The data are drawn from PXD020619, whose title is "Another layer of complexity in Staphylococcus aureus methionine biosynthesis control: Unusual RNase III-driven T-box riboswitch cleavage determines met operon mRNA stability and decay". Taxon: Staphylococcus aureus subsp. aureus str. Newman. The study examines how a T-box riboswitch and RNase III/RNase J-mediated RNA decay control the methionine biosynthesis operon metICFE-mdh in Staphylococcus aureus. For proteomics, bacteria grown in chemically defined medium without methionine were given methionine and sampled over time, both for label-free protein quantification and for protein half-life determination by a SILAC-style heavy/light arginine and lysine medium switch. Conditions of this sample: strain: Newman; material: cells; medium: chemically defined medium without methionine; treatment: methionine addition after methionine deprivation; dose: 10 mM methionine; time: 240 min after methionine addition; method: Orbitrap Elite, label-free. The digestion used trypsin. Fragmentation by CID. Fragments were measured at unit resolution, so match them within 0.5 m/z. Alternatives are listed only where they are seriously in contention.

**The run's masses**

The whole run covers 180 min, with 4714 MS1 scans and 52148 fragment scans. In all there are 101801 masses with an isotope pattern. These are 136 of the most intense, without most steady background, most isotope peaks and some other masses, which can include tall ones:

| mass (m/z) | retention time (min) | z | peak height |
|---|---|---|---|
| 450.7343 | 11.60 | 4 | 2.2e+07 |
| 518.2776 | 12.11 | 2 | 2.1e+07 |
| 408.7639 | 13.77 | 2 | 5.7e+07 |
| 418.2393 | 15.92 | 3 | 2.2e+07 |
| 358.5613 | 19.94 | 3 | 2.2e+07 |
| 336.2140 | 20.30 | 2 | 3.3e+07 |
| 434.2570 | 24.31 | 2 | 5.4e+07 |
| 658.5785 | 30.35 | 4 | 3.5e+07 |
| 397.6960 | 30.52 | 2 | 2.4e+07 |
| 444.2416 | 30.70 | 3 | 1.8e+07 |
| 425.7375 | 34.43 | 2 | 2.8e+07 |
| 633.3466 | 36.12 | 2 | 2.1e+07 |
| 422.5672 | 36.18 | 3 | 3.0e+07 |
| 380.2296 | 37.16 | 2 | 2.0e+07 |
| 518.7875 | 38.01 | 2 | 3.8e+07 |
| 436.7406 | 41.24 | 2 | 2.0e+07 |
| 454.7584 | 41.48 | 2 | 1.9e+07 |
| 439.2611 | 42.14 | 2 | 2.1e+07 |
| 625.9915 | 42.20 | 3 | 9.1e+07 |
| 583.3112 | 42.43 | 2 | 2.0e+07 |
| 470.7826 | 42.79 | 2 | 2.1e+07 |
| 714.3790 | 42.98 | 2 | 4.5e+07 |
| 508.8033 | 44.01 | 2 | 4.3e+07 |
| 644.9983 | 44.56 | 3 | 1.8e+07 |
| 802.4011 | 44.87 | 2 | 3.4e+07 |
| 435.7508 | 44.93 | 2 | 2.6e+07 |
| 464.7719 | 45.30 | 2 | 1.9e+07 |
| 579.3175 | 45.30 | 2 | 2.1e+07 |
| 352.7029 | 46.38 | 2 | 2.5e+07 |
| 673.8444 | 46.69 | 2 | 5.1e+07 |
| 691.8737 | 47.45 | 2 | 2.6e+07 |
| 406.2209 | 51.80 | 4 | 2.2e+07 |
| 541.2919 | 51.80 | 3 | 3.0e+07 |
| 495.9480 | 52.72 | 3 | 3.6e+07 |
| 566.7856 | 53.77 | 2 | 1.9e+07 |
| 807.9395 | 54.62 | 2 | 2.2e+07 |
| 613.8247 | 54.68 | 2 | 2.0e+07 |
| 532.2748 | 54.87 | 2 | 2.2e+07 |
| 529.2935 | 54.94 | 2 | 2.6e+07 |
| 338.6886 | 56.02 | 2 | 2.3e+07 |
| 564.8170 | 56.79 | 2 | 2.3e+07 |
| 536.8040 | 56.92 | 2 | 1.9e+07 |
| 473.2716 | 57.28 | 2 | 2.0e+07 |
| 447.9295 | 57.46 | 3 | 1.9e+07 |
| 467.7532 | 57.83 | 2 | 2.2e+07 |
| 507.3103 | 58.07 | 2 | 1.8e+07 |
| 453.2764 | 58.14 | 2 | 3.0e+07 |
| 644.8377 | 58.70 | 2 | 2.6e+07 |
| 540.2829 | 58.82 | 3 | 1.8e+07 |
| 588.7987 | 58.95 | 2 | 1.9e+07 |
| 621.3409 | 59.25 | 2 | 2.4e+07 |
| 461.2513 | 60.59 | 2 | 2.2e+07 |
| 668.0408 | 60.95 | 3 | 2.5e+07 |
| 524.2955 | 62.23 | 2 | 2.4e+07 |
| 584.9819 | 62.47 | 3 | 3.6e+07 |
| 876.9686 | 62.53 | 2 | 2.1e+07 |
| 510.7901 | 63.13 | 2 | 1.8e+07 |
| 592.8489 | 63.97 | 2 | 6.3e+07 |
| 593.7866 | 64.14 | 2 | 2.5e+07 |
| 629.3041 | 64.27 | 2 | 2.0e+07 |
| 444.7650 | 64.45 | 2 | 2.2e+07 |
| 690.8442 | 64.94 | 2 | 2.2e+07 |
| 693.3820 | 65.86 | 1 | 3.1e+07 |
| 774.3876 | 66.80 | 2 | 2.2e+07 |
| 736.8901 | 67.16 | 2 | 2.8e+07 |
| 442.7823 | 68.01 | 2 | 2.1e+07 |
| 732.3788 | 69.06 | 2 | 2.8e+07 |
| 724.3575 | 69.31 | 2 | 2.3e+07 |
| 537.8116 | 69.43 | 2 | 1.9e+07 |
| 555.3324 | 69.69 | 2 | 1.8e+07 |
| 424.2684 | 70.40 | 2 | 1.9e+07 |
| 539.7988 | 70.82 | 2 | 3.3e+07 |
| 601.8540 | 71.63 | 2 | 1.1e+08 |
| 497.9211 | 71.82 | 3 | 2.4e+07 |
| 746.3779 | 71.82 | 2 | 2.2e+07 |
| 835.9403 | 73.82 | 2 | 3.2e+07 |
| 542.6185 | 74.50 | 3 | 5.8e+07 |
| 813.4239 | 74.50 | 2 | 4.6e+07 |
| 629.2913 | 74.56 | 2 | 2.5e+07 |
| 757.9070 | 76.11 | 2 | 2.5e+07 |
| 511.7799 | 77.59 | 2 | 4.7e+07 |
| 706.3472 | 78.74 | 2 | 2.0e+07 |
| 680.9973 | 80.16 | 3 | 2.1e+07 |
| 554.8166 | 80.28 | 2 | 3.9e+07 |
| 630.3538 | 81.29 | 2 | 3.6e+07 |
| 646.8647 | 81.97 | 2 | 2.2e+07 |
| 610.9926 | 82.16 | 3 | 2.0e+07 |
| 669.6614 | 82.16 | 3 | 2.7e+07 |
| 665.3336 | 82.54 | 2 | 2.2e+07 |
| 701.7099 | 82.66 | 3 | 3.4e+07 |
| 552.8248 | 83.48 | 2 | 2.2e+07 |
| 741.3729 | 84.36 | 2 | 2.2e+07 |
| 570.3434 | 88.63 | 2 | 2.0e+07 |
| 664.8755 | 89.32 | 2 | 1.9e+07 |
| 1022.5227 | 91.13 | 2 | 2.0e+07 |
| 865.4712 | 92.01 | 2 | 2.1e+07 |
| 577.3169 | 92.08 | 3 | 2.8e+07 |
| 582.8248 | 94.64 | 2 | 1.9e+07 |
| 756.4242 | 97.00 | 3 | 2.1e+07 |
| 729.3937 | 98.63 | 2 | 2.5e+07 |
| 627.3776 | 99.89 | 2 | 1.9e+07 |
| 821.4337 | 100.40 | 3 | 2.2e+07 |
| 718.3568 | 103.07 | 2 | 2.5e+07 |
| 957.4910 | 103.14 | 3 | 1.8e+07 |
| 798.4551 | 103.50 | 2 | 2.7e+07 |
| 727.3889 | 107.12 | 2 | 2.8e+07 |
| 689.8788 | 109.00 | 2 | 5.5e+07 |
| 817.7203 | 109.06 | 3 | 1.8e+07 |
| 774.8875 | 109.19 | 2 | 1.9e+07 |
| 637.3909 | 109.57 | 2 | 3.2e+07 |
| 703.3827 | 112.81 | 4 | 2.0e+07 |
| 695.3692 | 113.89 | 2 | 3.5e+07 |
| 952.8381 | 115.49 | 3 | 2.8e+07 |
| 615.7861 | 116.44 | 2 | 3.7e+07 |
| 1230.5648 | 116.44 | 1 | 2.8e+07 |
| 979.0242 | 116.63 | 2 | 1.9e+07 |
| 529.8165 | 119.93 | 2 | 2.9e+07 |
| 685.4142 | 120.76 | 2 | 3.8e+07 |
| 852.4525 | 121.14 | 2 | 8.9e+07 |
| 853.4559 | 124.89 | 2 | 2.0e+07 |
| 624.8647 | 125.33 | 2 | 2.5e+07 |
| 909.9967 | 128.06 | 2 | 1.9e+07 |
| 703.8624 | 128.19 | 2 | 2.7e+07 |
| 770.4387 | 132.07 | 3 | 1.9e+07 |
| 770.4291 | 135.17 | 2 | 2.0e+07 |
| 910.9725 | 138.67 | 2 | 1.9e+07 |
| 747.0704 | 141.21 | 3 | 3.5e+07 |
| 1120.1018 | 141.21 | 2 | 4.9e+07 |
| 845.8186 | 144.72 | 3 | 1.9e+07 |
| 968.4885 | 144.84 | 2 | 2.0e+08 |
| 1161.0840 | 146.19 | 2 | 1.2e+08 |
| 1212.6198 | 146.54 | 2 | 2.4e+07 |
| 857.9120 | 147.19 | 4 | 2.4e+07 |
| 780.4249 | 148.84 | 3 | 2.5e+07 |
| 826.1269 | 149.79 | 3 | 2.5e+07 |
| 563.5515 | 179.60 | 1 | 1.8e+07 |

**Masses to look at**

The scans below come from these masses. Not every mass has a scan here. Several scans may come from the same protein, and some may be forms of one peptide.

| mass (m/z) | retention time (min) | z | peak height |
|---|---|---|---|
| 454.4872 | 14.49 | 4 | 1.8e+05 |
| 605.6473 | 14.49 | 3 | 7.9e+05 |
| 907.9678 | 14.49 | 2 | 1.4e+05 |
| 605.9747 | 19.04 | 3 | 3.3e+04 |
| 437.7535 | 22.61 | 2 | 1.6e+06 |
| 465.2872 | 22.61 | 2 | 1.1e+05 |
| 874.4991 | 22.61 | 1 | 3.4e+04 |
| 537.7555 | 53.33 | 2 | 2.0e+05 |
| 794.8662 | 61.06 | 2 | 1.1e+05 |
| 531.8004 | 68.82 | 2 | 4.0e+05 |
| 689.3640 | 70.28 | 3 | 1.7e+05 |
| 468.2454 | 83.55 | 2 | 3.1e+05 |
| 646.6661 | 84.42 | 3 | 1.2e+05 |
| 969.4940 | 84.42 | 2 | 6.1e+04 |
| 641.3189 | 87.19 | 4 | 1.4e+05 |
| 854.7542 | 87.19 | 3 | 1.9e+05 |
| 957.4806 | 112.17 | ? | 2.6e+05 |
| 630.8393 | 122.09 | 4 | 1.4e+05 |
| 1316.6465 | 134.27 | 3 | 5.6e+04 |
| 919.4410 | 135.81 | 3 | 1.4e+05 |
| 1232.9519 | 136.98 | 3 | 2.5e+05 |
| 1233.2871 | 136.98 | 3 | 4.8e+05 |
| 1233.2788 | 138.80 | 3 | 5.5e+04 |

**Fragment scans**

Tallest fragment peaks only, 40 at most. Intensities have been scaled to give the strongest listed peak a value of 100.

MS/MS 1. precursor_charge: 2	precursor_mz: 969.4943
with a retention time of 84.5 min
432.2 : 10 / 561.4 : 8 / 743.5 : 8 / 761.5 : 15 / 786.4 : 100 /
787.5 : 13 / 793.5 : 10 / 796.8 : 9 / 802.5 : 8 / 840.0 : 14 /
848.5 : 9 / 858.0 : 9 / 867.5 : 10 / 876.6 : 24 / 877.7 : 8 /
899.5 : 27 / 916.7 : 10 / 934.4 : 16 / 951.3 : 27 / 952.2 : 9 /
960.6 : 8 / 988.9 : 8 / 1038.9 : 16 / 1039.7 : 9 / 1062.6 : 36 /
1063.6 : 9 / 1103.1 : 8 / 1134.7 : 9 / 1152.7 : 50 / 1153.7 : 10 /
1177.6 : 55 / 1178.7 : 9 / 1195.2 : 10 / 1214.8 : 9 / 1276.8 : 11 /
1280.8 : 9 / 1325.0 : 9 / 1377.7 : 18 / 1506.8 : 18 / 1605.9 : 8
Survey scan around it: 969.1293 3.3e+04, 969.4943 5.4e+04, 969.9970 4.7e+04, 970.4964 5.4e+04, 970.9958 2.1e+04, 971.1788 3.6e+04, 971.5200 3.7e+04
Match: GFKVETVDYLPGDEAGIK (confident, 99%)
Peak annotations:
432.2 : 10 = b4 / 561.4 : 8 = b5 / 743.5 : 8 = b7-H2O / 761.5 : 15 = b7 / 786.4 : 100 = y8 /
787.5 : 13 = y8+i / 793.5 : 10 = unassigned / 796.8 : 9 = unassigned / 802.5 : 8 = unassigned / 840.0 : 14 = b16(2+) /
848.5 : 9 = a8 / 858.0 : 9 = unassigned / 867.5 : 10 = y16(2+) / 876.6 : 24 = b8 / 877.7 : 8 = b8+i /
899.5 : 27 = y9 / 916.7 : 10 = unassigned / 934.4 : 16 = unassigned / 951.3 : 27 = unassigned / 952.2 : 9 = unassigned /
960.6 : 8 = prec-H2O(2+) / 988.9 : 8 = unassigned / 1038.9 : 16 = unassigned / 1039.7 : 9 = unassigned / 1062.6 : 36 = y10 /
1063.6 : 9 = y10+i / 1103.1 : 8 = unassigned / 1134.7 : 9 = b10-H2O / 1152.7 : 50 = b10 / 1153.7 : 10 = b10+i /
1177.6 : 55 = y11 / 1178.7 : 9 = y11+i / 1195.2 : 10 = unassigned / 1214.8 : 9 = unassigned / 1276.8 : 11 = y12 /
1280.8 : 9 = unassigned / 1325.0 : 9 = unassigned / 1377.7 : 18 = y13 / 1506.8 : 18 = y14 / 1605.9 : 8 = y15

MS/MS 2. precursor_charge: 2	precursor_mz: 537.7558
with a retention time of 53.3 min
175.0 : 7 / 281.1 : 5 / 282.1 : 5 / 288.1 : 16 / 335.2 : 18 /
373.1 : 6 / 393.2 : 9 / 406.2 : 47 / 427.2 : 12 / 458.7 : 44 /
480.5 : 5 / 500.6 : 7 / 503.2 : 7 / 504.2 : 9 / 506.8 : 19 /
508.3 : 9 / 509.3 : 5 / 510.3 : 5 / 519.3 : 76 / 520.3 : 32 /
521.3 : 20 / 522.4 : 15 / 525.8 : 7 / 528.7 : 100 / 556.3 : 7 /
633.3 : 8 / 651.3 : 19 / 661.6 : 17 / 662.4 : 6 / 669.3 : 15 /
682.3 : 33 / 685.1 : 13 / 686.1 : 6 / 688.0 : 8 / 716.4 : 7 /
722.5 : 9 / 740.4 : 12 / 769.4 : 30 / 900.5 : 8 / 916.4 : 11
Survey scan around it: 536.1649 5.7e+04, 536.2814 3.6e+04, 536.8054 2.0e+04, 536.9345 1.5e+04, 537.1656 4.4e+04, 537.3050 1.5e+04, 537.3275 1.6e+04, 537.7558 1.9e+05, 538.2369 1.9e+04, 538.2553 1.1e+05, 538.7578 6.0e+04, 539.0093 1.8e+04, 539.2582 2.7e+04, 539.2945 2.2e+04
Match: GTFSYLAC[+57.0215]R (confident, 99%)
Peak annotations:
175.0 : 7 = y1 / 281.1 : 5 = unassigned / 282.1 : 5 = unassigned / 288.1 : 16 = b3-H2O / 335.2 : 18 = y2 /
373.1 : 6 = unassigned / 393.2 : 9 = b4 / 406.2 : 47 = y3 / 427.2 : 12 = unassigned / 458.7 : 44 = y7(2+) /
480.5 : 5 = unassigned / 500.6 : 7 = unassigned / 503.2 : 7 = unassigned / 504.2 : 9 = unassigned / 506.8 : 19 = unassigned /
508.3 : 9 = unassigned / 509.3 : 5 = unassigned / 510.3 : 5 = unassigned / 519.3 : 76 = y4 / 520.3 : 32 = y4+i /
521.3 : 20 = unassigned / 522.4 : 15 = unassigned / 525.8 : 7 = unassigned / 528.7 : 100 = prec-H2O(2+) / 556.3 : 7 = b5 /
633.3 : 8 = unassigned / 651.3 : 19 = b6-H2O / 661.6 : 17 = unassigned / 662.4 : 6 = unassigned / 669.3 : 15 = b6 /
682.3 : 33 = y5 / 685.1 : 13 = unassigned / 686.1 : 6 = unassigned / 688.0 : 8 = unassigned / 716.4 : 7 = unassigned /
722.5 : 9 = unassigned / 740.4 : 12 = b7 / 769.4 : 30 = y6 / 900.5 : 8 = b8 / 916.4 : 11 = y7

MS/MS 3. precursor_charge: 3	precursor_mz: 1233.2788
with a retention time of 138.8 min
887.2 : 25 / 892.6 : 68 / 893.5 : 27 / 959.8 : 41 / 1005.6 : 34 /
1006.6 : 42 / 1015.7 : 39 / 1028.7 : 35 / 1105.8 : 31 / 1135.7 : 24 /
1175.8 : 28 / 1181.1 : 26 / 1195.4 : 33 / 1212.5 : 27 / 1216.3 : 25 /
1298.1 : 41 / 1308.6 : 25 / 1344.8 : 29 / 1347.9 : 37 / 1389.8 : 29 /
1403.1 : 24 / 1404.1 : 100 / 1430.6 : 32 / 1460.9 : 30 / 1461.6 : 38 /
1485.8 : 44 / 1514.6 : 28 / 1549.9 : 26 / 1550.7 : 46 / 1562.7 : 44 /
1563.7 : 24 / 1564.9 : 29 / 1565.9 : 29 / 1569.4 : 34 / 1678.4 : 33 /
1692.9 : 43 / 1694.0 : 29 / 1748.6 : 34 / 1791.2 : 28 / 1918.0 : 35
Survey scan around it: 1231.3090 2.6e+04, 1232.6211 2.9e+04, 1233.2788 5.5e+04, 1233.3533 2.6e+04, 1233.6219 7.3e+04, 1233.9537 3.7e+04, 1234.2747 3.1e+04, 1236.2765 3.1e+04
Match: LLEQLNQPEAHLYQIDVQSDEEVIN[+0.9840]GFEQIGK (tentative, 55%); alternatively LLEQLN[+0.9840]QPEAHLYQIDVQSDEEVINGFEQIGK (doubtful, 10%); alternatively LLEQLNQ[+0.9840]PEAHLYQIDVQSDEEVINGFEQIGK (doubtful, 5%); alternatively LLEQLNQPEAHLYQ[+0.9840]IDVQSDEEVINGFEQIGK (doubtful, 5%); alternatively other (doubtful, 25%)
The fragments leave the site open.
Peak annotations, assuming the first:
887.2 : 25 = unassigned / 892.6 : 68 = unassigned / 893.5 : 27 = unassigned / 959.8 : 41 = unassigned / 1005.6 : 34 = unassigned /
1006.6 : 42 = y9 / 1015.7 : 39 = unassigned / 1028.7 : 35 = unassigned / 1105.8 : 31 = y10 / 1135.7 : 24 = unassigned /
1175.8 : 28 = unassigned / 1181.1 : 26 = unassigned / 1195.4 : 33 = unassigned / 1212.5 : 27 = unassigned / 1216.3 : 25 = unassigned /
1298.1 : 41 = unassigned / 1308.6 : 25 = y23-H2O(2+) or y23-NH3(2+) / 1344.8 : 29 = unassigned / 1347.9 : 37 = unassigned / 1389.8 : 29 = unassigned /
1403.1 : 24 = unassigned / 1404.1 : 100 = unassigned / 1430.6 : 32 = y25(2+) / 1460.9 : 30 = b25(2+) or y13-H2O / 1461.6 : 38 = unassigned /
1485.8 : 44 = unassigned / 1514.6 : 28 = unassigned / 1549.9 : 26 = b13 / 1550.7 : 46 = unassigned / 1562.7 : 44 = b27(2+) /
1563.7 : 24 = unassigned / 1564.9 : 29 = unassigned / 1565.9 : 29 = unassigned / 1569.4 : 34 = unassigned / 1678.4 : 33 = unassigned /
1692.9 : 43 = unassigned / 1694.0 : 29 = unassigned / 1748.6 : 34 = unassigned / 1791.2 : 28 = b15 / 1918.0 : 35 = unassigned

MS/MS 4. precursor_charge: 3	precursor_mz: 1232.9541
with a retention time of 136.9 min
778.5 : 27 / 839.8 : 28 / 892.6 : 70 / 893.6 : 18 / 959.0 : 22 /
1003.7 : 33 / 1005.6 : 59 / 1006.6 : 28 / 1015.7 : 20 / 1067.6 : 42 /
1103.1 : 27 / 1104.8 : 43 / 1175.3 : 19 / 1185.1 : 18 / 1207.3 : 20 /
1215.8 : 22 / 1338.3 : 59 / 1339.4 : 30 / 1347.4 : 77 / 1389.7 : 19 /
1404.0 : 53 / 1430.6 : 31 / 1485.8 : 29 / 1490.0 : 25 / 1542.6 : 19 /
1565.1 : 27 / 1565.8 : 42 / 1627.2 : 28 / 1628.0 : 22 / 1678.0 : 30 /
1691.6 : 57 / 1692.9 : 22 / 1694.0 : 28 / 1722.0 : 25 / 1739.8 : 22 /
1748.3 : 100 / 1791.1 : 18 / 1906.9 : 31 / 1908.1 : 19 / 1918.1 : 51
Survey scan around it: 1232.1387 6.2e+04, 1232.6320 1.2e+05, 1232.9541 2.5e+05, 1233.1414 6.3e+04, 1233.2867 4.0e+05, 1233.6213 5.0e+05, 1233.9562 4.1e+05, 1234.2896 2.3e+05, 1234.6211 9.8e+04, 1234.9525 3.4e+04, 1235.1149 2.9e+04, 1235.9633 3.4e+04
Match: LLEQLNQPEAHLYQIDVQSDEEVINGFEQIGK (fairly confident, 90%)
Peak annotations:
778.5 : 27 = y7 / 839.8 : 28 = b14(2+) / 892.6 : 70 = y8 / 893.6 : 18 = y8+i / 959.0 : 22 = unassigned /
1003.7 : 33 = unassigned / 1005.6 : 59 = y9 / 1006.6 : 28 = y9+i / 1015.7 : 20 = unassigned / 1067.6 : 42 = unassigned /
1103.1 : 27 = unassigned / 1104.8 : 43 = y10 / 1175.3 : 19 = unassigned / 1185.1 : 18 = unassigned / 1207.3 : 20 = unassigned /
1215.8 : 22 = y11-H2O / 1338.3 : 59 = unassigned / 1339.4 : 30 = unassigned / 1347.4 : 77 = unassigned / 1389.7 : 19 = unassigned /
1404.0 : 53 = unassigned / 1430.6 : 31 = unassigned / 1485.8 : 29 = unassigned / 1490.0 : 25 = unassigned / 1542.6 : 19 = unassigned /
1565.1 : 27 = unassigned / 1565.8 : 42 = unassigned / 1627.2 : 28 = b28(2+) / 1628.0 : 22 = unassigned / 1678.0 : 30 = b14 /
1691.6 : 57 = unassigned / 1692.9 : 22 = y15 / 1694.0 : 28 = y15+i / 1722.0 : 25 = unassigned / 1739.8 : 22 = unassigned /
1748.3 : 100 = unassigned / 1791.1 : 18 = b15 / 1906.9 : 31 = y17 / 1908.1 : 19 = unassigned / 1918.1 : 51 = unassigned

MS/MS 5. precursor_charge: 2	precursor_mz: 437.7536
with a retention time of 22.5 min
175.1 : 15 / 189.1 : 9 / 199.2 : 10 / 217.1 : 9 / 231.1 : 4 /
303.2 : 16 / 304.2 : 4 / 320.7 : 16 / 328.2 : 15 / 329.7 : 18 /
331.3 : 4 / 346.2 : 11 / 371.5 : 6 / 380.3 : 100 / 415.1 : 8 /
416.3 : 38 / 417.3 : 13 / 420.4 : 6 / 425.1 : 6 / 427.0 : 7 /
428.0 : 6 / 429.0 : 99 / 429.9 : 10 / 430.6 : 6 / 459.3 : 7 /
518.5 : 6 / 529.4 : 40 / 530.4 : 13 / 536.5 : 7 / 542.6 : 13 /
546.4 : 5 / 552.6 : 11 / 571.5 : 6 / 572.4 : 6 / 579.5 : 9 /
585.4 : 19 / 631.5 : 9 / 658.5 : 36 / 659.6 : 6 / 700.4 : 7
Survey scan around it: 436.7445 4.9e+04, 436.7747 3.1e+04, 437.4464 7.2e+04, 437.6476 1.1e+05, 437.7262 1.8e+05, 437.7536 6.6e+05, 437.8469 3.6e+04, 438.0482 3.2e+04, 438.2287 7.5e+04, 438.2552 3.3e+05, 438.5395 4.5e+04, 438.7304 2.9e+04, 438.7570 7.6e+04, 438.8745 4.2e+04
Match: DTELLKR (fairly confident, 90%)
Peak annotations:
175.1 : 15 = y1 / 189.1 : 9 = a2 / 199.2 : 10 = b2-H2O / 217.1 : 9 = b2 / 231.1 : 4 = unassigned /
303.2 : 16 = y2 / 304.2 : 4 = unassigned / 320.7 : 16 = y5-H2O(2+) / 328.2 : 15 = b3-H2O / 329.7 : 18 = y5(2+) /
331.3 : 4 = unassigned / 346.2 : 11 = b3 / 371.5 : 6 = unassigned / 380.3 : 100 = y6(2+) / 415.1 : 8 = unassigned /
416.3 : 38 = y3 / 417.3 : 13 = y3+i / 420.4 : 6 = unassigned / 425.1 : 6 = unassigned / 427.0 : 7 = unassigned /
428.0 : 6 = unassigned / 429.0 : 99 = prec-H2O(2+) / 429.9 : 10 = unassigned / 430.6 : 6 = unassigned / 459.3 : 7 = b4 /
518.5 : 6 = unassigned / 529.4 : 40 = y4 / 530.4 : 13 = y4+i / 536.5 : 7 = unassigned / 542.6 : 13 = unassigned /
546.4 : 5 = unassigned / 552.6 : 11 = unassigned / 571.5 : 6 = unassigned / 572.4 : 6 = unassigned / 579.5 : 9 = unassigned /
585.4 : 19 = unassigned / 631.5 : 9 = unassigned / 658.5 : 36 = y5 / 659.6 : 6 = y5+i / 700.4 : 7 = b6

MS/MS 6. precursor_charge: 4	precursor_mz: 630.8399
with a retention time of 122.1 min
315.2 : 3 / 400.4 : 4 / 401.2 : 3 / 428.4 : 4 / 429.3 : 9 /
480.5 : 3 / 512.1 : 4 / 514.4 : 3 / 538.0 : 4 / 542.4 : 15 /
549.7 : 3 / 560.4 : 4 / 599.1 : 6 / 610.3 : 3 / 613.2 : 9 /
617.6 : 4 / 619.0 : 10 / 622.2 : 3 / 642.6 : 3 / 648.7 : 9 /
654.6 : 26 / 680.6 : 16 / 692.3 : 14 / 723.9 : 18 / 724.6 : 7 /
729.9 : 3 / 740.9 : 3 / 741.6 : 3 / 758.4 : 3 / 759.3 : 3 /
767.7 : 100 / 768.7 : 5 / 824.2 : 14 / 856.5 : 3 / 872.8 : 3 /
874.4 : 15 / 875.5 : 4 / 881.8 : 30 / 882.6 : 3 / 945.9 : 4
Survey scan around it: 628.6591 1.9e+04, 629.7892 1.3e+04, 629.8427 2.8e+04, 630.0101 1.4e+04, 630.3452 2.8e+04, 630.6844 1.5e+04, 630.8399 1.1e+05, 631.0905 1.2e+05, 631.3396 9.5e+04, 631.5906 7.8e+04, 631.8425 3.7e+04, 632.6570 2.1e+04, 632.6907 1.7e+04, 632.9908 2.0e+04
Match: EGFLLAQDISSYSLTIVAHEAKK (fairly confident, 90%)
Peak annotations:
315.2 : 3 = unassigned / 400.4 : 4 = unassigned / 401.2 : 3 = unassigned / 428.4 : 4 = unassigned / 429.3 : 9 = b4-H2O /
480.5 : 3 = unassigned / 512.1 : 4 = unassigned / 514.4 : 3 = unassigned / 538.0 : 4 = unassigned / 542.4 : 15 = b5-H2O /
549.7 : 3 = unassigned / 560.4 : 4 = b5 / 599.1 : 6 = y11(2+) / 610.3 : 3 = unassigned / 613.2 : 9 = b6-H2O /
617.6 : 4 = unassigned / 619.0 : 10 = unassigned / 622.2 : 3 = unassigned / 642.6 : 3 = unassigned / 648.7 : 9 = unassigned /
654.6 : 26 = unassigned / 680.6 : 16 = y12(2+) / 692.3 : 14 = y19(3+) / 723.9 : 18 = y13(2+) / 724.6 : 7 = unassigned /
729.9 : 3 = unassigned / 740.9 : 3 = unassigned / 741.6 : 3 = unassigned / 758.4 : 3 = unassigned / 759.3 : 3 = b7 /
767.7 : 100 = y14(2+) / 768.7 : 5 = unassigned / 824.2 : 14 = y15(2+) / 856.5 : 3 = unassigned / 872.8 : 3 = unassigned /
874.4 : 15 = b8 / 875.5 : 4 = b8+i / 881.8 : 30 = y16(2+) / 882.6 : 3 = unassigned / 945.9 : 4 = unassigned

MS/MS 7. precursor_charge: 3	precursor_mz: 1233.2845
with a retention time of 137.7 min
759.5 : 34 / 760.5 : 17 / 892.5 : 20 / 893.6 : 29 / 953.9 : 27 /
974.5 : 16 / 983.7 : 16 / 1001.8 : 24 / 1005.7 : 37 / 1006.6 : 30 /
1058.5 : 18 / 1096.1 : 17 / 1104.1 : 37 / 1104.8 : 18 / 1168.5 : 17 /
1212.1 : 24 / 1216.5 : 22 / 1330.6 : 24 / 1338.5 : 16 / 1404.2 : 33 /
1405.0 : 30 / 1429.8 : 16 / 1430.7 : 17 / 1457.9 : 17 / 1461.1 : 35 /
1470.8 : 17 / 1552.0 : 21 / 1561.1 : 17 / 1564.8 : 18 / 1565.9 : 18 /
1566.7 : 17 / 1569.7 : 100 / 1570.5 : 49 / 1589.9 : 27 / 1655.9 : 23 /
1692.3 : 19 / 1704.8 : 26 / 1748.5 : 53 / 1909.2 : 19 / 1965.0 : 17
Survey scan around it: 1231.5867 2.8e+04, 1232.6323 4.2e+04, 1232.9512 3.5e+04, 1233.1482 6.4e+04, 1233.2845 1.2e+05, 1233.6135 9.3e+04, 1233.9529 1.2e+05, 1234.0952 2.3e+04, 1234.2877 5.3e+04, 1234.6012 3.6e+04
Match: LLEQLNQPEAHLYQIDVQSDEEVINGFEQIGK picked at isotope +1 (tentative, 60%); alternatively LLEQLN[+0.9840]QPEAHLYQIDVQSDEEVINGFEQIGK (doubtful, 10%); alternatively LLEQLNQ[+0.9840]PEAHLYQIDVQSDEEVINGFEQIGK (doubtful, 5%); alternatively LLEQ[+0.9840]LNQPEAHLYQIDVQSDEEVINGFEQIGK (doubtful, 5%); alternatively other (doubtful, 20%)
Peak annotations, assuming the first:
759.5 : 34 = unassigned / 760.5 : 17 = unassigned / 892.5 : 20 = y8 / 893.6 : 29 = unassigned / 953.9 : 27 = unassigned /
974.5 : 16 = unassigned / 983.7 : 16 = unassigned / 1001.8 : 24 = y18-H2O(2+) / 1005.7 : 37 = y9 / 1006.6 : 30 = unassigned /
1058.5 : 18 = b18-H2O(2+) or b18-NH3(2+) / 1096.1 : 17 = unassigned / 1104.1 : 37 = unassigned / 1104.8 : 18 = y10 / 1168.5 : 17 = b20(2+) /
1212.1 : 24 = unassigned / 1216.5 : 22 = unassigned / 1330.6 : 24 = unassigned / 1338.5 : 16 = unassigned / 1404.2 : 33 = unassigned /
1405.0 : 30 = unassigned / 1429.8 : 16 = y25(2+) / 1430.7 : 17 = unassigned / 1457.9 : 17 = unassigned / 1461.1 : 35 = unassigned /
1470.8 : 17 = unassigned / 1552.0 : 21 = unassigned / 1561.1 : 17 = unassigned / 1564.8 : 18 = y14 / 1565.9 : 18 = y14+i /
1566.7 : 17 = unassigned / 1569.7 : 100 = unassigned / 1570.5 : 49 = unassigned / 1589.9 : 27 = unassigned / 1655.9 : 23 = unassigned /
1692.3 : 19 = unassigned / 1704.8 : 26 = unassigned / 1748.5 : 53 = unassigned / 1909.2 : 19 = unassigned / 1965.0 : 17 = unassigned

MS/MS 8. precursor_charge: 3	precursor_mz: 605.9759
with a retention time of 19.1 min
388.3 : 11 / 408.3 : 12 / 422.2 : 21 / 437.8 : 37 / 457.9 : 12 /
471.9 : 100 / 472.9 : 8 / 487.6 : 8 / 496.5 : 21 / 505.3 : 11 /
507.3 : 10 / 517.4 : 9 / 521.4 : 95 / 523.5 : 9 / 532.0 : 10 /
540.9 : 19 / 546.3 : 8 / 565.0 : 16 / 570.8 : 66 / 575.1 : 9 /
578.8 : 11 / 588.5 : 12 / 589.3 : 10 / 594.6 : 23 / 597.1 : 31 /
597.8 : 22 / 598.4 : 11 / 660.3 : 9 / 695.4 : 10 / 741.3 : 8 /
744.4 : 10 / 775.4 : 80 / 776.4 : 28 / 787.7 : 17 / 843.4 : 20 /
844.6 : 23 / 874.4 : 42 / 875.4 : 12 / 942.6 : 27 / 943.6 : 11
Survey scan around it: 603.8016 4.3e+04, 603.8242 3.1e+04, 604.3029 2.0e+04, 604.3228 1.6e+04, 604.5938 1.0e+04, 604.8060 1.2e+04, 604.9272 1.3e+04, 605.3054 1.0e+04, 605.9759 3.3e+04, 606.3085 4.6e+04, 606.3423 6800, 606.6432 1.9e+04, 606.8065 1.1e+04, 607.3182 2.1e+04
Match: ITHHPSGIVVN[+0.9840]NQNER (leaning, 80%); alternatively ITHHPSGIVVNN[+0.9840]QNER (doubtful, 5%); alternatively other (doubtful, 15%)
The fragments leave the site open.
Peak annotations, assuming the first:
388.3 : 11 = y6(2+) / 408.3 : 12 = unassigned / 422.2 : 21 = b8(2+) / 437.8 : 37 = y7(2+) / 457.9 : 12 = unassigned /
471.9 : 100 = b9(2+) / 472.9 : 8 = unassigned / 487.6 : 8 = y8(2+) / 496.5 : 21 = unassigned / 505.3 : 11 = unassigned /
507.3 : 10 = unassigned / 517.4 : 9 = unassigned / 521.4 : 95 = b10(2+) / 523.5 : 9 = unassigned / 532.0 : 10 = unassigned /
540.9 : 19 = unassigned / 546.3 : 8 = y4 / 565.0 : 16 = unassigned / 570.8 : 66 = unassigned / 575.1 : 9 = unassigned /
578.8 : 11 = b11(2+) / 588.5 : 12 = unassigned / 589.3 : 10 = unassigned / 594.6 : 23 = unassigned / 597.1 : 31 = unassigned /
597.8 : 22 = unassigned / 598.4 : 11 = unassigned / 660.3 : 9 = y5 / 695.4 : 10 = unassigned / 741.3 : 8 = unassigned /
744.4 : 10 = unassigned / 775.4 : 80 = y6 / 776.4 : 28 = y6+i / 787.7 : 17 = unassigned / 843.4 : 20 = unassigned /
844.6 : 23 = unassigned / 874.4 : 42 = y7 / 875.4 : 12 = y7+i / 942.6 : 27 = b9 / 943.6 : 11 = b9+i

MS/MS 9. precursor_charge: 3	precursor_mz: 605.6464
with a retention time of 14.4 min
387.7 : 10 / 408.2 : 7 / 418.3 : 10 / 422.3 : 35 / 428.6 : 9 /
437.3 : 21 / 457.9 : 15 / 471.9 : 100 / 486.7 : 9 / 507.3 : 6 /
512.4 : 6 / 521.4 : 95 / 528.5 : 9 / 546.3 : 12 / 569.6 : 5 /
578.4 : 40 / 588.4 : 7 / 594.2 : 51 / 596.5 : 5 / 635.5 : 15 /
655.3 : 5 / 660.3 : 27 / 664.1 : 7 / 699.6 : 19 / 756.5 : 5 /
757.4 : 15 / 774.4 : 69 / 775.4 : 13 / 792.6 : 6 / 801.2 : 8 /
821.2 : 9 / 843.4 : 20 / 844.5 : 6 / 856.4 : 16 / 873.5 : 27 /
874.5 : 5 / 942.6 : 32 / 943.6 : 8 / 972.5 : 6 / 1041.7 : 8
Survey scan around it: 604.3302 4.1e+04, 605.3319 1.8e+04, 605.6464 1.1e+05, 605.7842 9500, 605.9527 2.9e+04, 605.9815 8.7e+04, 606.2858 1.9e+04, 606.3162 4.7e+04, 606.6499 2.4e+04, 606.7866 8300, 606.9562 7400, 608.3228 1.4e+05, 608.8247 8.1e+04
Match: ITHHPSGIVVNNQNER (confident, 99%)
Peak annotations:
387.7 : 10 = y6(2+) / 408.2 : 7 = unassigned / 418.3 : 10 = y3 / 422.3 : 35 = b8(2+) / 428.6 : 9 = unassigned /
437.3 : 21 = y7(2+) / 457.9 : 15 = unassigned / 471.9 : 100 = b9(2+) / 486.7 : 9 = y8(2+) / 507.3 : 6 = unassigned /
512.4 : 6 = b10-H2O(2+) / 521.4 : 95 = b10(2+) / 528.5 : 9 = unassigned / 546.3 : 12 = y4 / 569.6 : 5 = unassigned /
578.4 : 40 = b11(2+) / 588.4 : 7 = unassigned / 594.2 : 51 = unassigned / 596.5 : 5 = unassigned / 635.5 : 15 = b12(2+) /
655.3 : 5 = unassigned / 660.3 : 27 = y5 / 664.1 : 7 = y12(2+) / 699.6 : 19 = b13(2+) / 756.5 : 5 = unassigned /
757.4 : 15 = unassigned / 774.4 : 69 = y6 / 775.4 : 13 = y6+i / 792.6 : 6 = unassigned / 801.2 : 8 = y14(2+) /
821.2 : 9 = b15(2+) / 843.4 : 20 = b8 / 844.5 : 6 = b8+i / 856.4 : 16 = y7-NH3 / 873.5 : 27 = y7 /
874.5 : 5 = y7+i / 942.6 : 32 = b9 / 943.6 : 8 = b9+i / 972.5 : 6 = y8 / 1041.7 : 8 = b10

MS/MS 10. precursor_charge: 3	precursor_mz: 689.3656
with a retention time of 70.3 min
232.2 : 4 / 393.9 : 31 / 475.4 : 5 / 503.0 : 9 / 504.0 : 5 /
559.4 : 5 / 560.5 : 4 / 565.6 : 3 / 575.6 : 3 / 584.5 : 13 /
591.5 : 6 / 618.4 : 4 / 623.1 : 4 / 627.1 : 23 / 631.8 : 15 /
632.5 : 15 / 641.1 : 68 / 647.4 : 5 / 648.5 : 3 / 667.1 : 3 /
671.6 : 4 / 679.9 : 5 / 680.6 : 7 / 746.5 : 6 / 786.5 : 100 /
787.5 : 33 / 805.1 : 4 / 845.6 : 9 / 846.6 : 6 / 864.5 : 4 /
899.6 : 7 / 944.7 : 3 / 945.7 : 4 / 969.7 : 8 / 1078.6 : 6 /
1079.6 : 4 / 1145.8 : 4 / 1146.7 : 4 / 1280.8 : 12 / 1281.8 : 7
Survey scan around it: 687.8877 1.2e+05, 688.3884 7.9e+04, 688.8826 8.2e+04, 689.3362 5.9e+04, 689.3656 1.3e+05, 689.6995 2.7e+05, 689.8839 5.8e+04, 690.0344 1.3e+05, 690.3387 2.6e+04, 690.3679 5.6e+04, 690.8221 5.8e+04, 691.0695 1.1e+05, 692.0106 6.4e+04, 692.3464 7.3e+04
Against scan 1, this peptide measures about 128.10 Da heavier. Recurring here: that scan's y8 and y9. Moved by the same mass: scan 1's b10 to 1280.8 (b11 here).
Match: KGFKVETVDYLPGDEAGIK (fairly confident, 90%)
Peak annotations:
232.2 : 4 = unassigned / 393.9 : 31 = y8(2+) / 475.4 : 5 = unassigned / 503.0 : 9 = b9(2+) / 504.0 : 5 = unassigned /
559.4 : 5 = unassigned / 560.5 : 4 = unassigned / 565.6 : 3 = unassigned / 575.6 : 3 = b10-H2O(2+) / 584.5 : 13 = b10(2+) /
591.5 : 6 = unassigned / 618.4 : 4 = unassigned / 623.1 : 4 = unassigned / 627.1 : 23 = unassigned / 631.8 : 15 = b11-H2O(2+) /
632.5 : 15 = y6 / 641.1 : 68 = b11(2+) or b18(3+) / 647.4 : 5 = unassigned / 648.5 : 3 = unassigned / 667.1 : 3 = unassigned /
671.6 : 4 = unassigned / 679.9 : 5 = unassigned / 680.6 : 7 = unassigned / 746.5 : 6 = unassigned / 786.5 : 100 = y8 /
787.5 : 33 = y8+i / 805.1 : 4 = unassigned / 845.6 : 9 = unassigned / 846.6 : 6 = unassigned / 864.5 : 4 = unassigned /
899.6 : 7 = y9 / 944.7 : 3 = unassigned / 945.7 : 4 = unassigned / 969.7 : 8 = y18(2+) / 1078.6 : 6 = unassigned /
1079.6 : 4 = unassigned / 1145.8 : 4 = unassigned / 1146.7 : 4 = unassigned / 1280.8 : 12 = b11 / 1281.8 : 7 = b11+i

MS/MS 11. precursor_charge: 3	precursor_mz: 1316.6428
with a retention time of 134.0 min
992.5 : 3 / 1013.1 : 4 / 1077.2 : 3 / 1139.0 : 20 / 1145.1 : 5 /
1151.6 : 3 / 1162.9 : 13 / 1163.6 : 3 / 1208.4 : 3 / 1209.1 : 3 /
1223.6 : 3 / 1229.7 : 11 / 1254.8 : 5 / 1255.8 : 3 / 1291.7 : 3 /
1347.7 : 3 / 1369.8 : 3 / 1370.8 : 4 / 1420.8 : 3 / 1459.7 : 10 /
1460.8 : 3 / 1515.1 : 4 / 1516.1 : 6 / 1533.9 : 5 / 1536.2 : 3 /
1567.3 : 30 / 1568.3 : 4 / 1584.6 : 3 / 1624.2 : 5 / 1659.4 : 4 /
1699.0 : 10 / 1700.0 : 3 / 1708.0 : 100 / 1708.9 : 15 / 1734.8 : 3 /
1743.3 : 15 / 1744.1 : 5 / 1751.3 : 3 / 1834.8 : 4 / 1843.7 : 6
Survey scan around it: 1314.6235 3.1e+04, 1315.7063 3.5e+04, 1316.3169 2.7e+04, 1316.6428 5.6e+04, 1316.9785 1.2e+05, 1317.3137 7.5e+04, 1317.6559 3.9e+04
Match: VYSIAPAISQTTNYIHQHQ[+0.9840]FDYDYVDSTIQSLTK (doubtful, 35%); alternatively VYSIAPAISQTTN[+0.9840]YIHQHQFDYDYVDSTIQSLTK (doubtful, 25%); alternatively VYSIAPAISQTTNYIHQ[+0.9840]HQFDYDYVDSTIQSLTK (doubtful, 20%); alternatively other (doubtful, 20%)
The fragments leave the site open.
Peak annotations, assuming the first:
992.5 : 3 = y9 / 1013.1 : 4 = b18(2+) / 1077.2 : 3 = unassigned / 1139.0 : 20 = y29(3+) / 1145.1 : 5 = unassigned /
1151.6 : 3 = unassigned / 1162.9 : 13 = y30(3+) / 1163.6 : 3 = y19(2+) / 1208.4 : 3 = unassigned / 1209.1 : 3 = unassigned /
1223.6 : 3 = unassigned / 1229.7 : 11 = y32(3+) / 1254.8 : 5 = y11 / 1255.8 : 3 = y11+i / 1291.7 : 3 = unassigned /
1347.7 : 3 = b23(2+) / 1369.8 : 3 = y12 / 1370.8 : 4 = unassigned / 1420.8 : 3 = unassigned / 1459.7 : 10 = y24(2+) /
1460.8 : 3 = unassigned / 1515.1 : 4 = unassigned / 1516.1 : 6 = unassigned / 1533.9 : 5 = unassigned / 1536.2 : 3 = b26(2+) /
1567.3 : 30 = y26(2+) / 1568.3 : 4 = unassigned / 1584.6 : 3 = unassigned / 1624.2 : 5 = unassigned / 1659.4 : 4 = y28(2+) /
1699.0 : 10 = y29-H2O(2+) / 1700.0 : 3 = unassigned / 1708.0 : 100 = y29(2+) / 1708.9 : 15 = unassigned / 1734.8 : 3 = unassigned /
1743.3 : 15 = y30(2+) / 1744.1 : 5 = unassigned / 1751.3 : 3 = unassigned / 1834.8 : 4 = unassigned / 1843.7 : 6 = y32(2+)

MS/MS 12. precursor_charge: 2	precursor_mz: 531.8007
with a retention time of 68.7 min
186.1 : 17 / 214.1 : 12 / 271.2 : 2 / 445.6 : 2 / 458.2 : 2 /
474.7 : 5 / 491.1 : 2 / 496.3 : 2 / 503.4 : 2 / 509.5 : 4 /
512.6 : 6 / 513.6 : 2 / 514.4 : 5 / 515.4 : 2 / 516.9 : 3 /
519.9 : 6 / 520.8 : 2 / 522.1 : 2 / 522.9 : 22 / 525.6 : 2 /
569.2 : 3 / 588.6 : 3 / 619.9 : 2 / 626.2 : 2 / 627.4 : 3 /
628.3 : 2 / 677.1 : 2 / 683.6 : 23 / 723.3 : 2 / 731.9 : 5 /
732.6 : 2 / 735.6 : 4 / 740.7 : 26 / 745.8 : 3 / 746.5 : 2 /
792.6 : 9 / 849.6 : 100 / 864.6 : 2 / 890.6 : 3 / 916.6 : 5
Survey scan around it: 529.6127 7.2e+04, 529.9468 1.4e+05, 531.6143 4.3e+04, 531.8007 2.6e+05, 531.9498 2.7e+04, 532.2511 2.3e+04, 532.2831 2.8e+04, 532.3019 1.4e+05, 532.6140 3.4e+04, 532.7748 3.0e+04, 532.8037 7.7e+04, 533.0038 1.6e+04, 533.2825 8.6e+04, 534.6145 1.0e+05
Match: [+57.0215]-GVGGFNTILK (tentative, 40%); alternatively other (tentative, 60%)
Peak annotations:
186.1 : 17 = a2 / 214.1 : 12 = b2 / 271.2 : 2 = b3 / 445.6 : 2 = unassigned / 458.2 : 2 = unassigned /
474.7 : 5 = unassigned / 491.1 : 2 = unassigned / 496.3 : 2 = unassigned / 503.4 : 2 = unassigned / 509.5 : 4 = unassigned /
512.6 : 6 = unassigned / 513.6 : 2 = unassigned / 514.4 : 5 = unassigned / 515.4 : 2 = unassigned / 516.9 : 3 = unassigned /
519.9 : 6 = unassigned / 520.8 : 2 = unassigned / 522.1 : 2 = unassigned / 522.9 : 22 = prec-H2O(2+) / 525.6 : 2 = unassigned /
569.2 : 3 = unassigned / 588.6 : 3 = y5 / 619.9 : 2 = unassigned / 626.2 : 2 = unassigned / 627.4 : 3 = unassigned /
628.3 : 2 = unassigned / 677.1 : 2 = unassigned / 683.6 : 23 = unassigned / 723.3 : 2 = unassigned / 731.9 : 5 = unassigned /
732.6 : 2 = unassigned / 735.6 : 4 = y6 / 740.7 : 26 = unassigned / 745.8 : 3 = unassigned / 746.5 : 2 = unassigned /
792.6 : 9 = y7 / 849.6 : 100 = y8 / 864.6 : 2 = unassigned / 890.6 : 3 = unassigned / 916.6 : 5 = b9

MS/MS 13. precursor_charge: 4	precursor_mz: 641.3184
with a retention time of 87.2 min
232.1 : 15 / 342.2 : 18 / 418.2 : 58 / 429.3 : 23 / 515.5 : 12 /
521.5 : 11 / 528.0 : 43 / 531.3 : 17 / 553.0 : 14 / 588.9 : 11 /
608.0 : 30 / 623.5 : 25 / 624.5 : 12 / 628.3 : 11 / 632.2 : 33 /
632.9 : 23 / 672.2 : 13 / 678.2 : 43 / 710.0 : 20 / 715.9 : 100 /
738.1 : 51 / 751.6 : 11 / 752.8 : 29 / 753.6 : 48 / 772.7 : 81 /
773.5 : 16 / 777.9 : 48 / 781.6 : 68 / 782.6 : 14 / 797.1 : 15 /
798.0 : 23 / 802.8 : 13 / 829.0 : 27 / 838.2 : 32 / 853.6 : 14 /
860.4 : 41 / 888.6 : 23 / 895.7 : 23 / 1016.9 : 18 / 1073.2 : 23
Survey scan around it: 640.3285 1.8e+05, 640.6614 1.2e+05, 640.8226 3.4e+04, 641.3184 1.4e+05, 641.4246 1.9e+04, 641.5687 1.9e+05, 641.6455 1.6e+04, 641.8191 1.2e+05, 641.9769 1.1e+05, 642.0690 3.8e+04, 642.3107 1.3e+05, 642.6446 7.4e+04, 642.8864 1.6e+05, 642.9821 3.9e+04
Match: HNIPVSINHDSPYSIDQNLWGR (fairly confident, 90%)
Peak annotations:
232.1 : 15 = y2 / 342.2 : 18 = unassigned / 418.2 : 58 = y3 / 429.3 : 23 = unassigned / 515.5 : 12 = unassigned /
521.5 : 11 = b14(3+) / 528.0 : 43 = unassigned / 531.3 : 17 = y4 / 553.0 : 14 = unassigned / 588.9 : 11 = unassigned /
608.0 : 30 = b11(2+) / 623.5 : 25 = unassigned / 624.5 : 12 = unassigned / 628.3 : 11 = y5-NH3 / 632.2 : 33 = unassigned /
632.9 : 23 = unassigned / 672.2 : 13 = unassigned / 678.2 : 43 = b18(3+) / 710.0 : 20 = unassigned / 715.9 : 100 = b19(3+) /
738.1 : 51 = b13(2+) / 751.6 : 11 = unassigned / 752.8 : 29 = unassigned / 753.6 : 48 = unassigned / 772.7 : 81 = unassigned /
773.5 : 16 = unassigned / 777.9 : 48 = b20(3+) / 781.6 : 68 = b14(2+) / 782.6 : 14 = unassigned / 797.1 : 15 = b21(3+) /
798.0 : 23 = unassigned / 802.8 : 13 = unassigned / 829.0 : 27 = b15-H2O(2+) / 838.2 : 32 = b15(2+) / 853.6 : 14 = unassigned /
860.4 : 41 = unassigned / 888.6 : 23 = y7 / 895.7 : 23 = b16(2+) / 1016.9 : 18 = b18(2+) / 1073.2 : 23 = b19(2+)

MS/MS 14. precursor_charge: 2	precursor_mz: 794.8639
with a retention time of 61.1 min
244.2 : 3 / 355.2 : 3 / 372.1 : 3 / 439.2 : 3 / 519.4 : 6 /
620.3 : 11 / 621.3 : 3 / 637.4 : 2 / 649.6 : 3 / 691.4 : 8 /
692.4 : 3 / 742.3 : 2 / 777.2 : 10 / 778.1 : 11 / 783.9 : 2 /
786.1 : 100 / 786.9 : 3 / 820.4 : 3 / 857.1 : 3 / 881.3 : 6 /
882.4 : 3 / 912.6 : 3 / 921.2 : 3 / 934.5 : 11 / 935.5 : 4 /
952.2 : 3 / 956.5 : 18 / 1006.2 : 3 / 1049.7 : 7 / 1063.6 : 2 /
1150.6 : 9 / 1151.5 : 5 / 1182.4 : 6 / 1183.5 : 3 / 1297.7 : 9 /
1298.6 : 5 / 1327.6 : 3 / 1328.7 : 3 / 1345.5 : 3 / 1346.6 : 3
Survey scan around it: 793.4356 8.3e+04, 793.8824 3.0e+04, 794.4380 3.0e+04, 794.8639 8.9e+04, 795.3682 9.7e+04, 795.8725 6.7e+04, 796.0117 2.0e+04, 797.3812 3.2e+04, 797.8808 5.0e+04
Match: QYFSENEATFQPK (fairly confident, 90%)
Peak annotations:
244.2 : 3 = y2 / 355.2 : 3 = y3-NH3 / 372.1 : 3 = y3 / 439.2 : 3 = b3 / 519.4 : 6 = y4 /
620.3 : 11 = y5 / 621.3 : 3 = y5+i / 637.4 : 2 = b5-H2O / 649.6 : 3 = y11(2+) / 691.4 : 8 = y6 /
692.4 : 3 = y6+i / 742.3 : 2 = unassigned / 777.2 : 10 = unassigned / 778.1 : 11 = unassigned / 783.9 : 2 = unassigned /
786.1 : 100 = prec-H2O(2+) / 786.9 : 3 = unassigned / 820.4 : 3 = y7 / 857.1 : 3 = unassigned / 881.3 : 6 = b7-NH3 /
882.4 : 3 = b7-NH3+i / 912.6 : 3 = unassigned / 921.2 : 3 = unassigned / 934.5 : 11 = y8 / 935.5 : 4 = y8+i /
952.2 : 3 = unassigned / 956.5 : 18 = unassigned / 1006.2 : 3 = unassigned / 1049.7 : 7 = unassigned / 1063.6 : 2 = y9 /
1150.6 : 9 = y10 / 1151.5 : 5 = y10+i / 1182.4 : 6 = unassigned / 1183.5 : 3 = unassigned / 1297.7 : 9 = y11 /
1298.6 : 5 = y11+i / 1327.6 : 3 = b11-H2O / 1328.7 : 3 = unassigned / 1345.5 : 3 = b11 / 1346.6 : 3 = b11+i

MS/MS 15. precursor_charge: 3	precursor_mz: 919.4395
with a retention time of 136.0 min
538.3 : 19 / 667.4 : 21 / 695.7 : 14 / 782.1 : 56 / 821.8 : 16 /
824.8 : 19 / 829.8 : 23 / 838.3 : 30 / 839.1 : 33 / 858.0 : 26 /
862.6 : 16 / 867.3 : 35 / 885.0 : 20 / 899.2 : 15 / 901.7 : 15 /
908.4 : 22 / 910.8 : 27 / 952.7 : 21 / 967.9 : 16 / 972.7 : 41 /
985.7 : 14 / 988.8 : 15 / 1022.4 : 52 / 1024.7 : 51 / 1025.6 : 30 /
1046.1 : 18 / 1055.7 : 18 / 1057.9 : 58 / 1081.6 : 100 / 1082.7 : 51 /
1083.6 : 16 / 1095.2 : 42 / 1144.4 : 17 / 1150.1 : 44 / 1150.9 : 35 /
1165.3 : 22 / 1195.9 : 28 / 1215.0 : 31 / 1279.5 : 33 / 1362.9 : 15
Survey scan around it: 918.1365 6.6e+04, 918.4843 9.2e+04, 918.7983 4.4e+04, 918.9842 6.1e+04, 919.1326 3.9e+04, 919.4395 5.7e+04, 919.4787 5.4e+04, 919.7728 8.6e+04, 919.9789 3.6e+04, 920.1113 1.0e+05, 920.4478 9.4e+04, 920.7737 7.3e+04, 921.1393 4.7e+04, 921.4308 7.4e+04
Match: TNEETGKVDAVMDGDIGPFIESYLR (fairly confident, 90%)
Peak annotations:
538.3 : 19 = y4 / 667.4 : 21 = y5 / 695.7 : 14 = b13(2+) / 782.1 : 56 = b15(2+) / 821.8 : 16 = unassigned /
824.8 : 19 = unassigned / 829.8 : 23 = unassigned / 838.3 : 30 = b16(2+) / 839.1 : 33 = unassigned / 858.0 : 26 = b17-H2O(2+) /
862.6 : 16 = unassigned / 867.3 : 35 = b17(2+) / 885.0 : 20 = unassigned / 899.2 : 15 = unassigned / 901.7 : 15 = unassigned /
908.4 : 22 = unassigned / 910.8 : 27 = unassigned / 952.7 : 21 = unassigned / 967.9 : 16 = unassigned / 972.7 : 41 = unassigned /
985.7 : 14 = unassigned / 988.8 : 15 = unassigned / 1022.4 : 52 = unassigned / 1024.7 : 51 = y8 / 1025.6 : 30 = y8+i /
1046.1 : 18 = unassigned / 1055.7 : 18 = unassigned / 1057.9 : 58 = unassigned / 1081.6 : 100 = y9 / 1082.7 : 51 = y9+i /
1083.6 : 16 = unassigned / 1095.2 : 42 = unassigned / 1144.4 : 17 = unassigned / 1150.1 : 44 = unassigned / 1150.9 : 35 = unassigned /
1165.3 : 22 = unassigned / 1195.9 : 28 = unassigned / 1215.0 : 31 = unassigned / 1279.5 : 33 = unassigned / 1362.9 : 15 = unassigned

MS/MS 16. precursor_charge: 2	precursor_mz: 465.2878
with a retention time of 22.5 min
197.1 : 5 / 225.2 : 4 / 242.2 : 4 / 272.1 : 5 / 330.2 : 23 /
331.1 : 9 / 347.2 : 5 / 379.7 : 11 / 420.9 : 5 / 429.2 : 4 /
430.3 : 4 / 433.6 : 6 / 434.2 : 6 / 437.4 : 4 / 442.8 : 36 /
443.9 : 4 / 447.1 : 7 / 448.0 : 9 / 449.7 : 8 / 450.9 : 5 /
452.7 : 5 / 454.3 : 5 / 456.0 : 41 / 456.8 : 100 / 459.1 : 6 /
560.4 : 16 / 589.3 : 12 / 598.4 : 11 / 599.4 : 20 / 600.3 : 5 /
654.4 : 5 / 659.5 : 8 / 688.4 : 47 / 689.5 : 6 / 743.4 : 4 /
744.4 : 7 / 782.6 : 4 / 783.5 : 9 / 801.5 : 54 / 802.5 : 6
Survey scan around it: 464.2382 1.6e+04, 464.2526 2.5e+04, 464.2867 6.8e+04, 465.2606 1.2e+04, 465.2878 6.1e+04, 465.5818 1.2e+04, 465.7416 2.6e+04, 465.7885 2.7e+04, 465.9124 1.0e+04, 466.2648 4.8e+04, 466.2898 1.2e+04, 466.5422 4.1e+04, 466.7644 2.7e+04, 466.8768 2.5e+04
Match: KLVEIAEK (confident, 99%)
Peak annotations:
197.1 : 5 = unassigned / 225.2 : 4 = b2-NH3 / 242.2 : 4 = b2 / 272.1 : 5 = unassigned / 330.2 : 23 = y3-NH3 /
331.1 : 9 = unassigned / 347.2 : 5 = y3 / 379.7 : 11 = unassigned / 420.9 : 5 = unassigned / 429.2 : 4 = unassigned /
430.3 : 4 = unassigned / 433.6 : 6 = unassigned / 434.2 : 6 = unassigned / 437.4 : 4 = unassigned / 442.8 : 36 = unassigned /
443.9 : 4 = unassigned / 447.1 : 7 = unassigned / 448.0 : 9 = unassigned / 449.7 : 8 = unassigned / 450.9 : 5 = unassigned /
452.7 : 5 = unassigned / 454.3 : 5 = unassigned / 456.0 : 41 = prec-H2O(2+) / 456.8 : 100 = unassigned / 459.1 : 6 = unassigned /
560.4 : 16 = unassigned / 589.3 : 12 = y5 / 598.4 : 11 = unassigned / 599.4 : 20 = unassigned / 600.3 : 5 = unassigned /
654.4 : 5 = b6 / 659.5 : 8 = unassigned / 688.4 : 47 = y6 / 689.5 : 6 = y6+i / 743.4 : 4 = unassigned /
744.4 : 7 = unassigned / 782.6 : 4 = unassigned / 783.5 : 9 = b7 / 801.5 : 54 = y7 / 802.5 : 6 = y7+i

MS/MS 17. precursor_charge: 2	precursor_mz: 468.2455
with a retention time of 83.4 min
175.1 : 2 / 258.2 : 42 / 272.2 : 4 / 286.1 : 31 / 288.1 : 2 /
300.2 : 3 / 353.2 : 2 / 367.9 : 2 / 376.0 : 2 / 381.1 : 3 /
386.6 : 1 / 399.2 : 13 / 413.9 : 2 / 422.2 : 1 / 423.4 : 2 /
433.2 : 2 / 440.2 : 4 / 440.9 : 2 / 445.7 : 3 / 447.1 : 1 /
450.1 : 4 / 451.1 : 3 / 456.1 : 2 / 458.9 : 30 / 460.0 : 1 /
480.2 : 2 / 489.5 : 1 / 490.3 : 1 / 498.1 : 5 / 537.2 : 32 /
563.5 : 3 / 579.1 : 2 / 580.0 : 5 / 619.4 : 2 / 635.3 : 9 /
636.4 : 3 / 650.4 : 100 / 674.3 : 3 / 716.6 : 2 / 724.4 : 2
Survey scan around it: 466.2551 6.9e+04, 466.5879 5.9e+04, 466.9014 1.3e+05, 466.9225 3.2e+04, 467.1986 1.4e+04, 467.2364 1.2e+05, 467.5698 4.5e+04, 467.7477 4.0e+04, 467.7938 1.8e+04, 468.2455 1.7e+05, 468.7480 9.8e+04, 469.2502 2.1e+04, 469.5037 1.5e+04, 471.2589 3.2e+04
Match: [+42.0106]-ENLGYGLK (fairly confident, 95%)
Peak annotations:
175.1 : 2 = unassigned / 258.2 : 42 = a2 / 272.2 : 4 = unassigned / 286.1 : 31 = b2 / 288.1 : 2 = unassigned /
300.2 : 3 = y3-NH3 / 353.2 : 2 = unassigned / 367.9 : 2 = unassigned / 376.0 : 2 = unassigned / 381.1 : 3 = b3-H2O /
386.6 : 1 = unassigned / 399.2 : 13 = b3 / 413.9 : 2 = unassigned / 422.2 : 1 = unassigned / 423.4 : 2 = unassigned /
433.2 : 2 = unassigned / 440.2 : 4 = unassigned / 440.9 : 2 = unassigned / 445.7 : 3 = unassigned / 447.1 : 1 = unassigned /
450.1 : 4 = unassigned / 451.1 : 3 = unassigned / 456.1 : 2 = b4 / 458.9 : 30 = prec-H2O(2+) / 460.0 : 1 = unassigned /
480.2 : 2 = y4 / 489.5 : 1 = unassigned / 490.3 : 1 = unassigned / 498.1 : 5 = unassigned / 537.2 : 32 = y5 /
563.5 : 3 = unassigned / 579.1 : 2 = unassigned / 580.0 : 5 = unassigned / 619.4 : 2 = b5 / 635.3 : 9 = unassigned /
636.4 : 3 = unassigned / 650.4 : 100 = y6 / 674.3 : 3 = unassigned / 716.6 : 2 = unassigned / 724.4 : 2 = unassigned

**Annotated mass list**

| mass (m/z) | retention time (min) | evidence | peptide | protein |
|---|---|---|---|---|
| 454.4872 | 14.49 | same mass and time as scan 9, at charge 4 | ITHHPSGIVVNNQNER | prfB |
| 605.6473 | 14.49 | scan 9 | ITHHPSGIVVNNQNER | prfB |
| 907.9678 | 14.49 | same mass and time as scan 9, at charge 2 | ITHHPSGIVVNNQNER | prfB |
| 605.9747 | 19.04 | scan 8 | ITHHPSGIVVN[+0.9840]NQNER (site uncertain) | prfB |
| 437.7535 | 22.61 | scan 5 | DTELLKR | - |
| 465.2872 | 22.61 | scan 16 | KLVEIAEK | argG |
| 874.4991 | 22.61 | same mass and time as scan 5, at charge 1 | DTELLKR | - |
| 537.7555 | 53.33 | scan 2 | GTFSYLAC[+57.0215]R | Prephenate dehydratase (A0A0H3KDU2) |
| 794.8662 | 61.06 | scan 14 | QYFSENEATFQPK | Prephenate dehydratase (A0A0H3KDU2) |
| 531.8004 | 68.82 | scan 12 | [+57.0215]-GVGGFNTILK (only a guess) | Enoyl-[acyl-carrier-protein] reductase [NADPH] (A0A0H3K7V7), if the peptide is right |
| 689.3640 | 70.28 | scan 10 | KGFKVETVDYLPGDEAGIK | prfB |
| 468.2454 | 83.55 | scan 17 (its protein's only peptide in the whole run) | [+42.0106]-ENLGYGLK | DUF3102 domain-containing protein (A0A0U1MQJ2) (rests on one peptide) |
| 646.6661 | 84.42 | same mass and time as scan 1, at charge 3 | GFKVETVDYLPGDEAGIK | prfB |
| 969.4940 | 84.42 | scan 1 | GFKVETVDYLPGDEAGIK | prfB |
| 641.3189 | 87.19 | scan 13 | HNIPVSINHDSPYSIDQNLWGR | argG |
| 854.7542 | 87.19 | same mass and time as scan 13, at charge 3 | HNIPVSINHDSPYSIDQNLWGR | argG |
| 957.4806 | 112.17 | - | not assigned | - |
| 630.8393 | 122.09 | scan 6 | EGFLLAQDISSYSLTIVAHEAKK | Enoyl-[acyl-carrier-protein] reductase [NADPH] (A0A0H3K7V7) |
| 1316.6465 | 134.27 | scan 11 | VYSIAPAISQTTNYIHQHQ[+0.9840]FDYDYVDSTIQSLTK (only a guess) | Prephenate dehydratase (A0A0H3KDU2), if the peptide is right |
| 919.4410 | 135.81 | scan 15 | TNEETGKVDAVMDGDIGPFIESYLR | prfB |
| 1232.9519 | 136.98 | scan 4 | LLEQLNQPEAHLYQIDVQSDEEVINGFEQIGK | Enoyl-[acyl-carrier-protein] reductase [NADPH] (A0A0H3K7V7) |
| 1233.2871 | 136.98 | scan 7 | LLEQLNQPEAHLYQIDVQSDEEVINGFEQIGK picked at isotope +1 (modification uncertain) | Enoyl-[acyl-carrier-protein] reductase [NADPH] (A0A0H3K7V7) |
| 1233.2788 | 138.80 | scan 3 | LLEQLNQPEAHLYQIDVQSDEEVIN[+0.9840]GFEQIGK (uncertain) | Enoyl-[acyl-carrier-protein] reductase [NADPH] (A0A0H3K7V7), if the peptide is right |

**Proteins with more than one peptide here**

- Scans 1, 8, 9, 10 and 15: 4 peptides of Peptide chain release factor 2 (prfB, Q99VM1). These scans cover residues 158-176, 263-278 and 339-363 of its 369 residues.
- Scans 2 and 14: 2 peptides of Prephenate dehydratase (NWMN_1853, A0A0H3KDU2). These scans cover residues 10-31 of its 264 residues. Scan 11 may belong here too.
- Scans 4, 6 and 7: 2 peptides of Enoyl-[acyl-carrier-protein] reductase [NADPH] (NWMN_0881, A0A0H3K7V7). These scans cover residues 51-82 and 112-134 of its 256 residues. Scans 3 and 12 may belong here too.
- Scans 13 and 16: 2 peptides of Argininosuccinate synthase (argG, A6QFH2). These scans cover residues 99-106 and 160-181 of its 401 residues.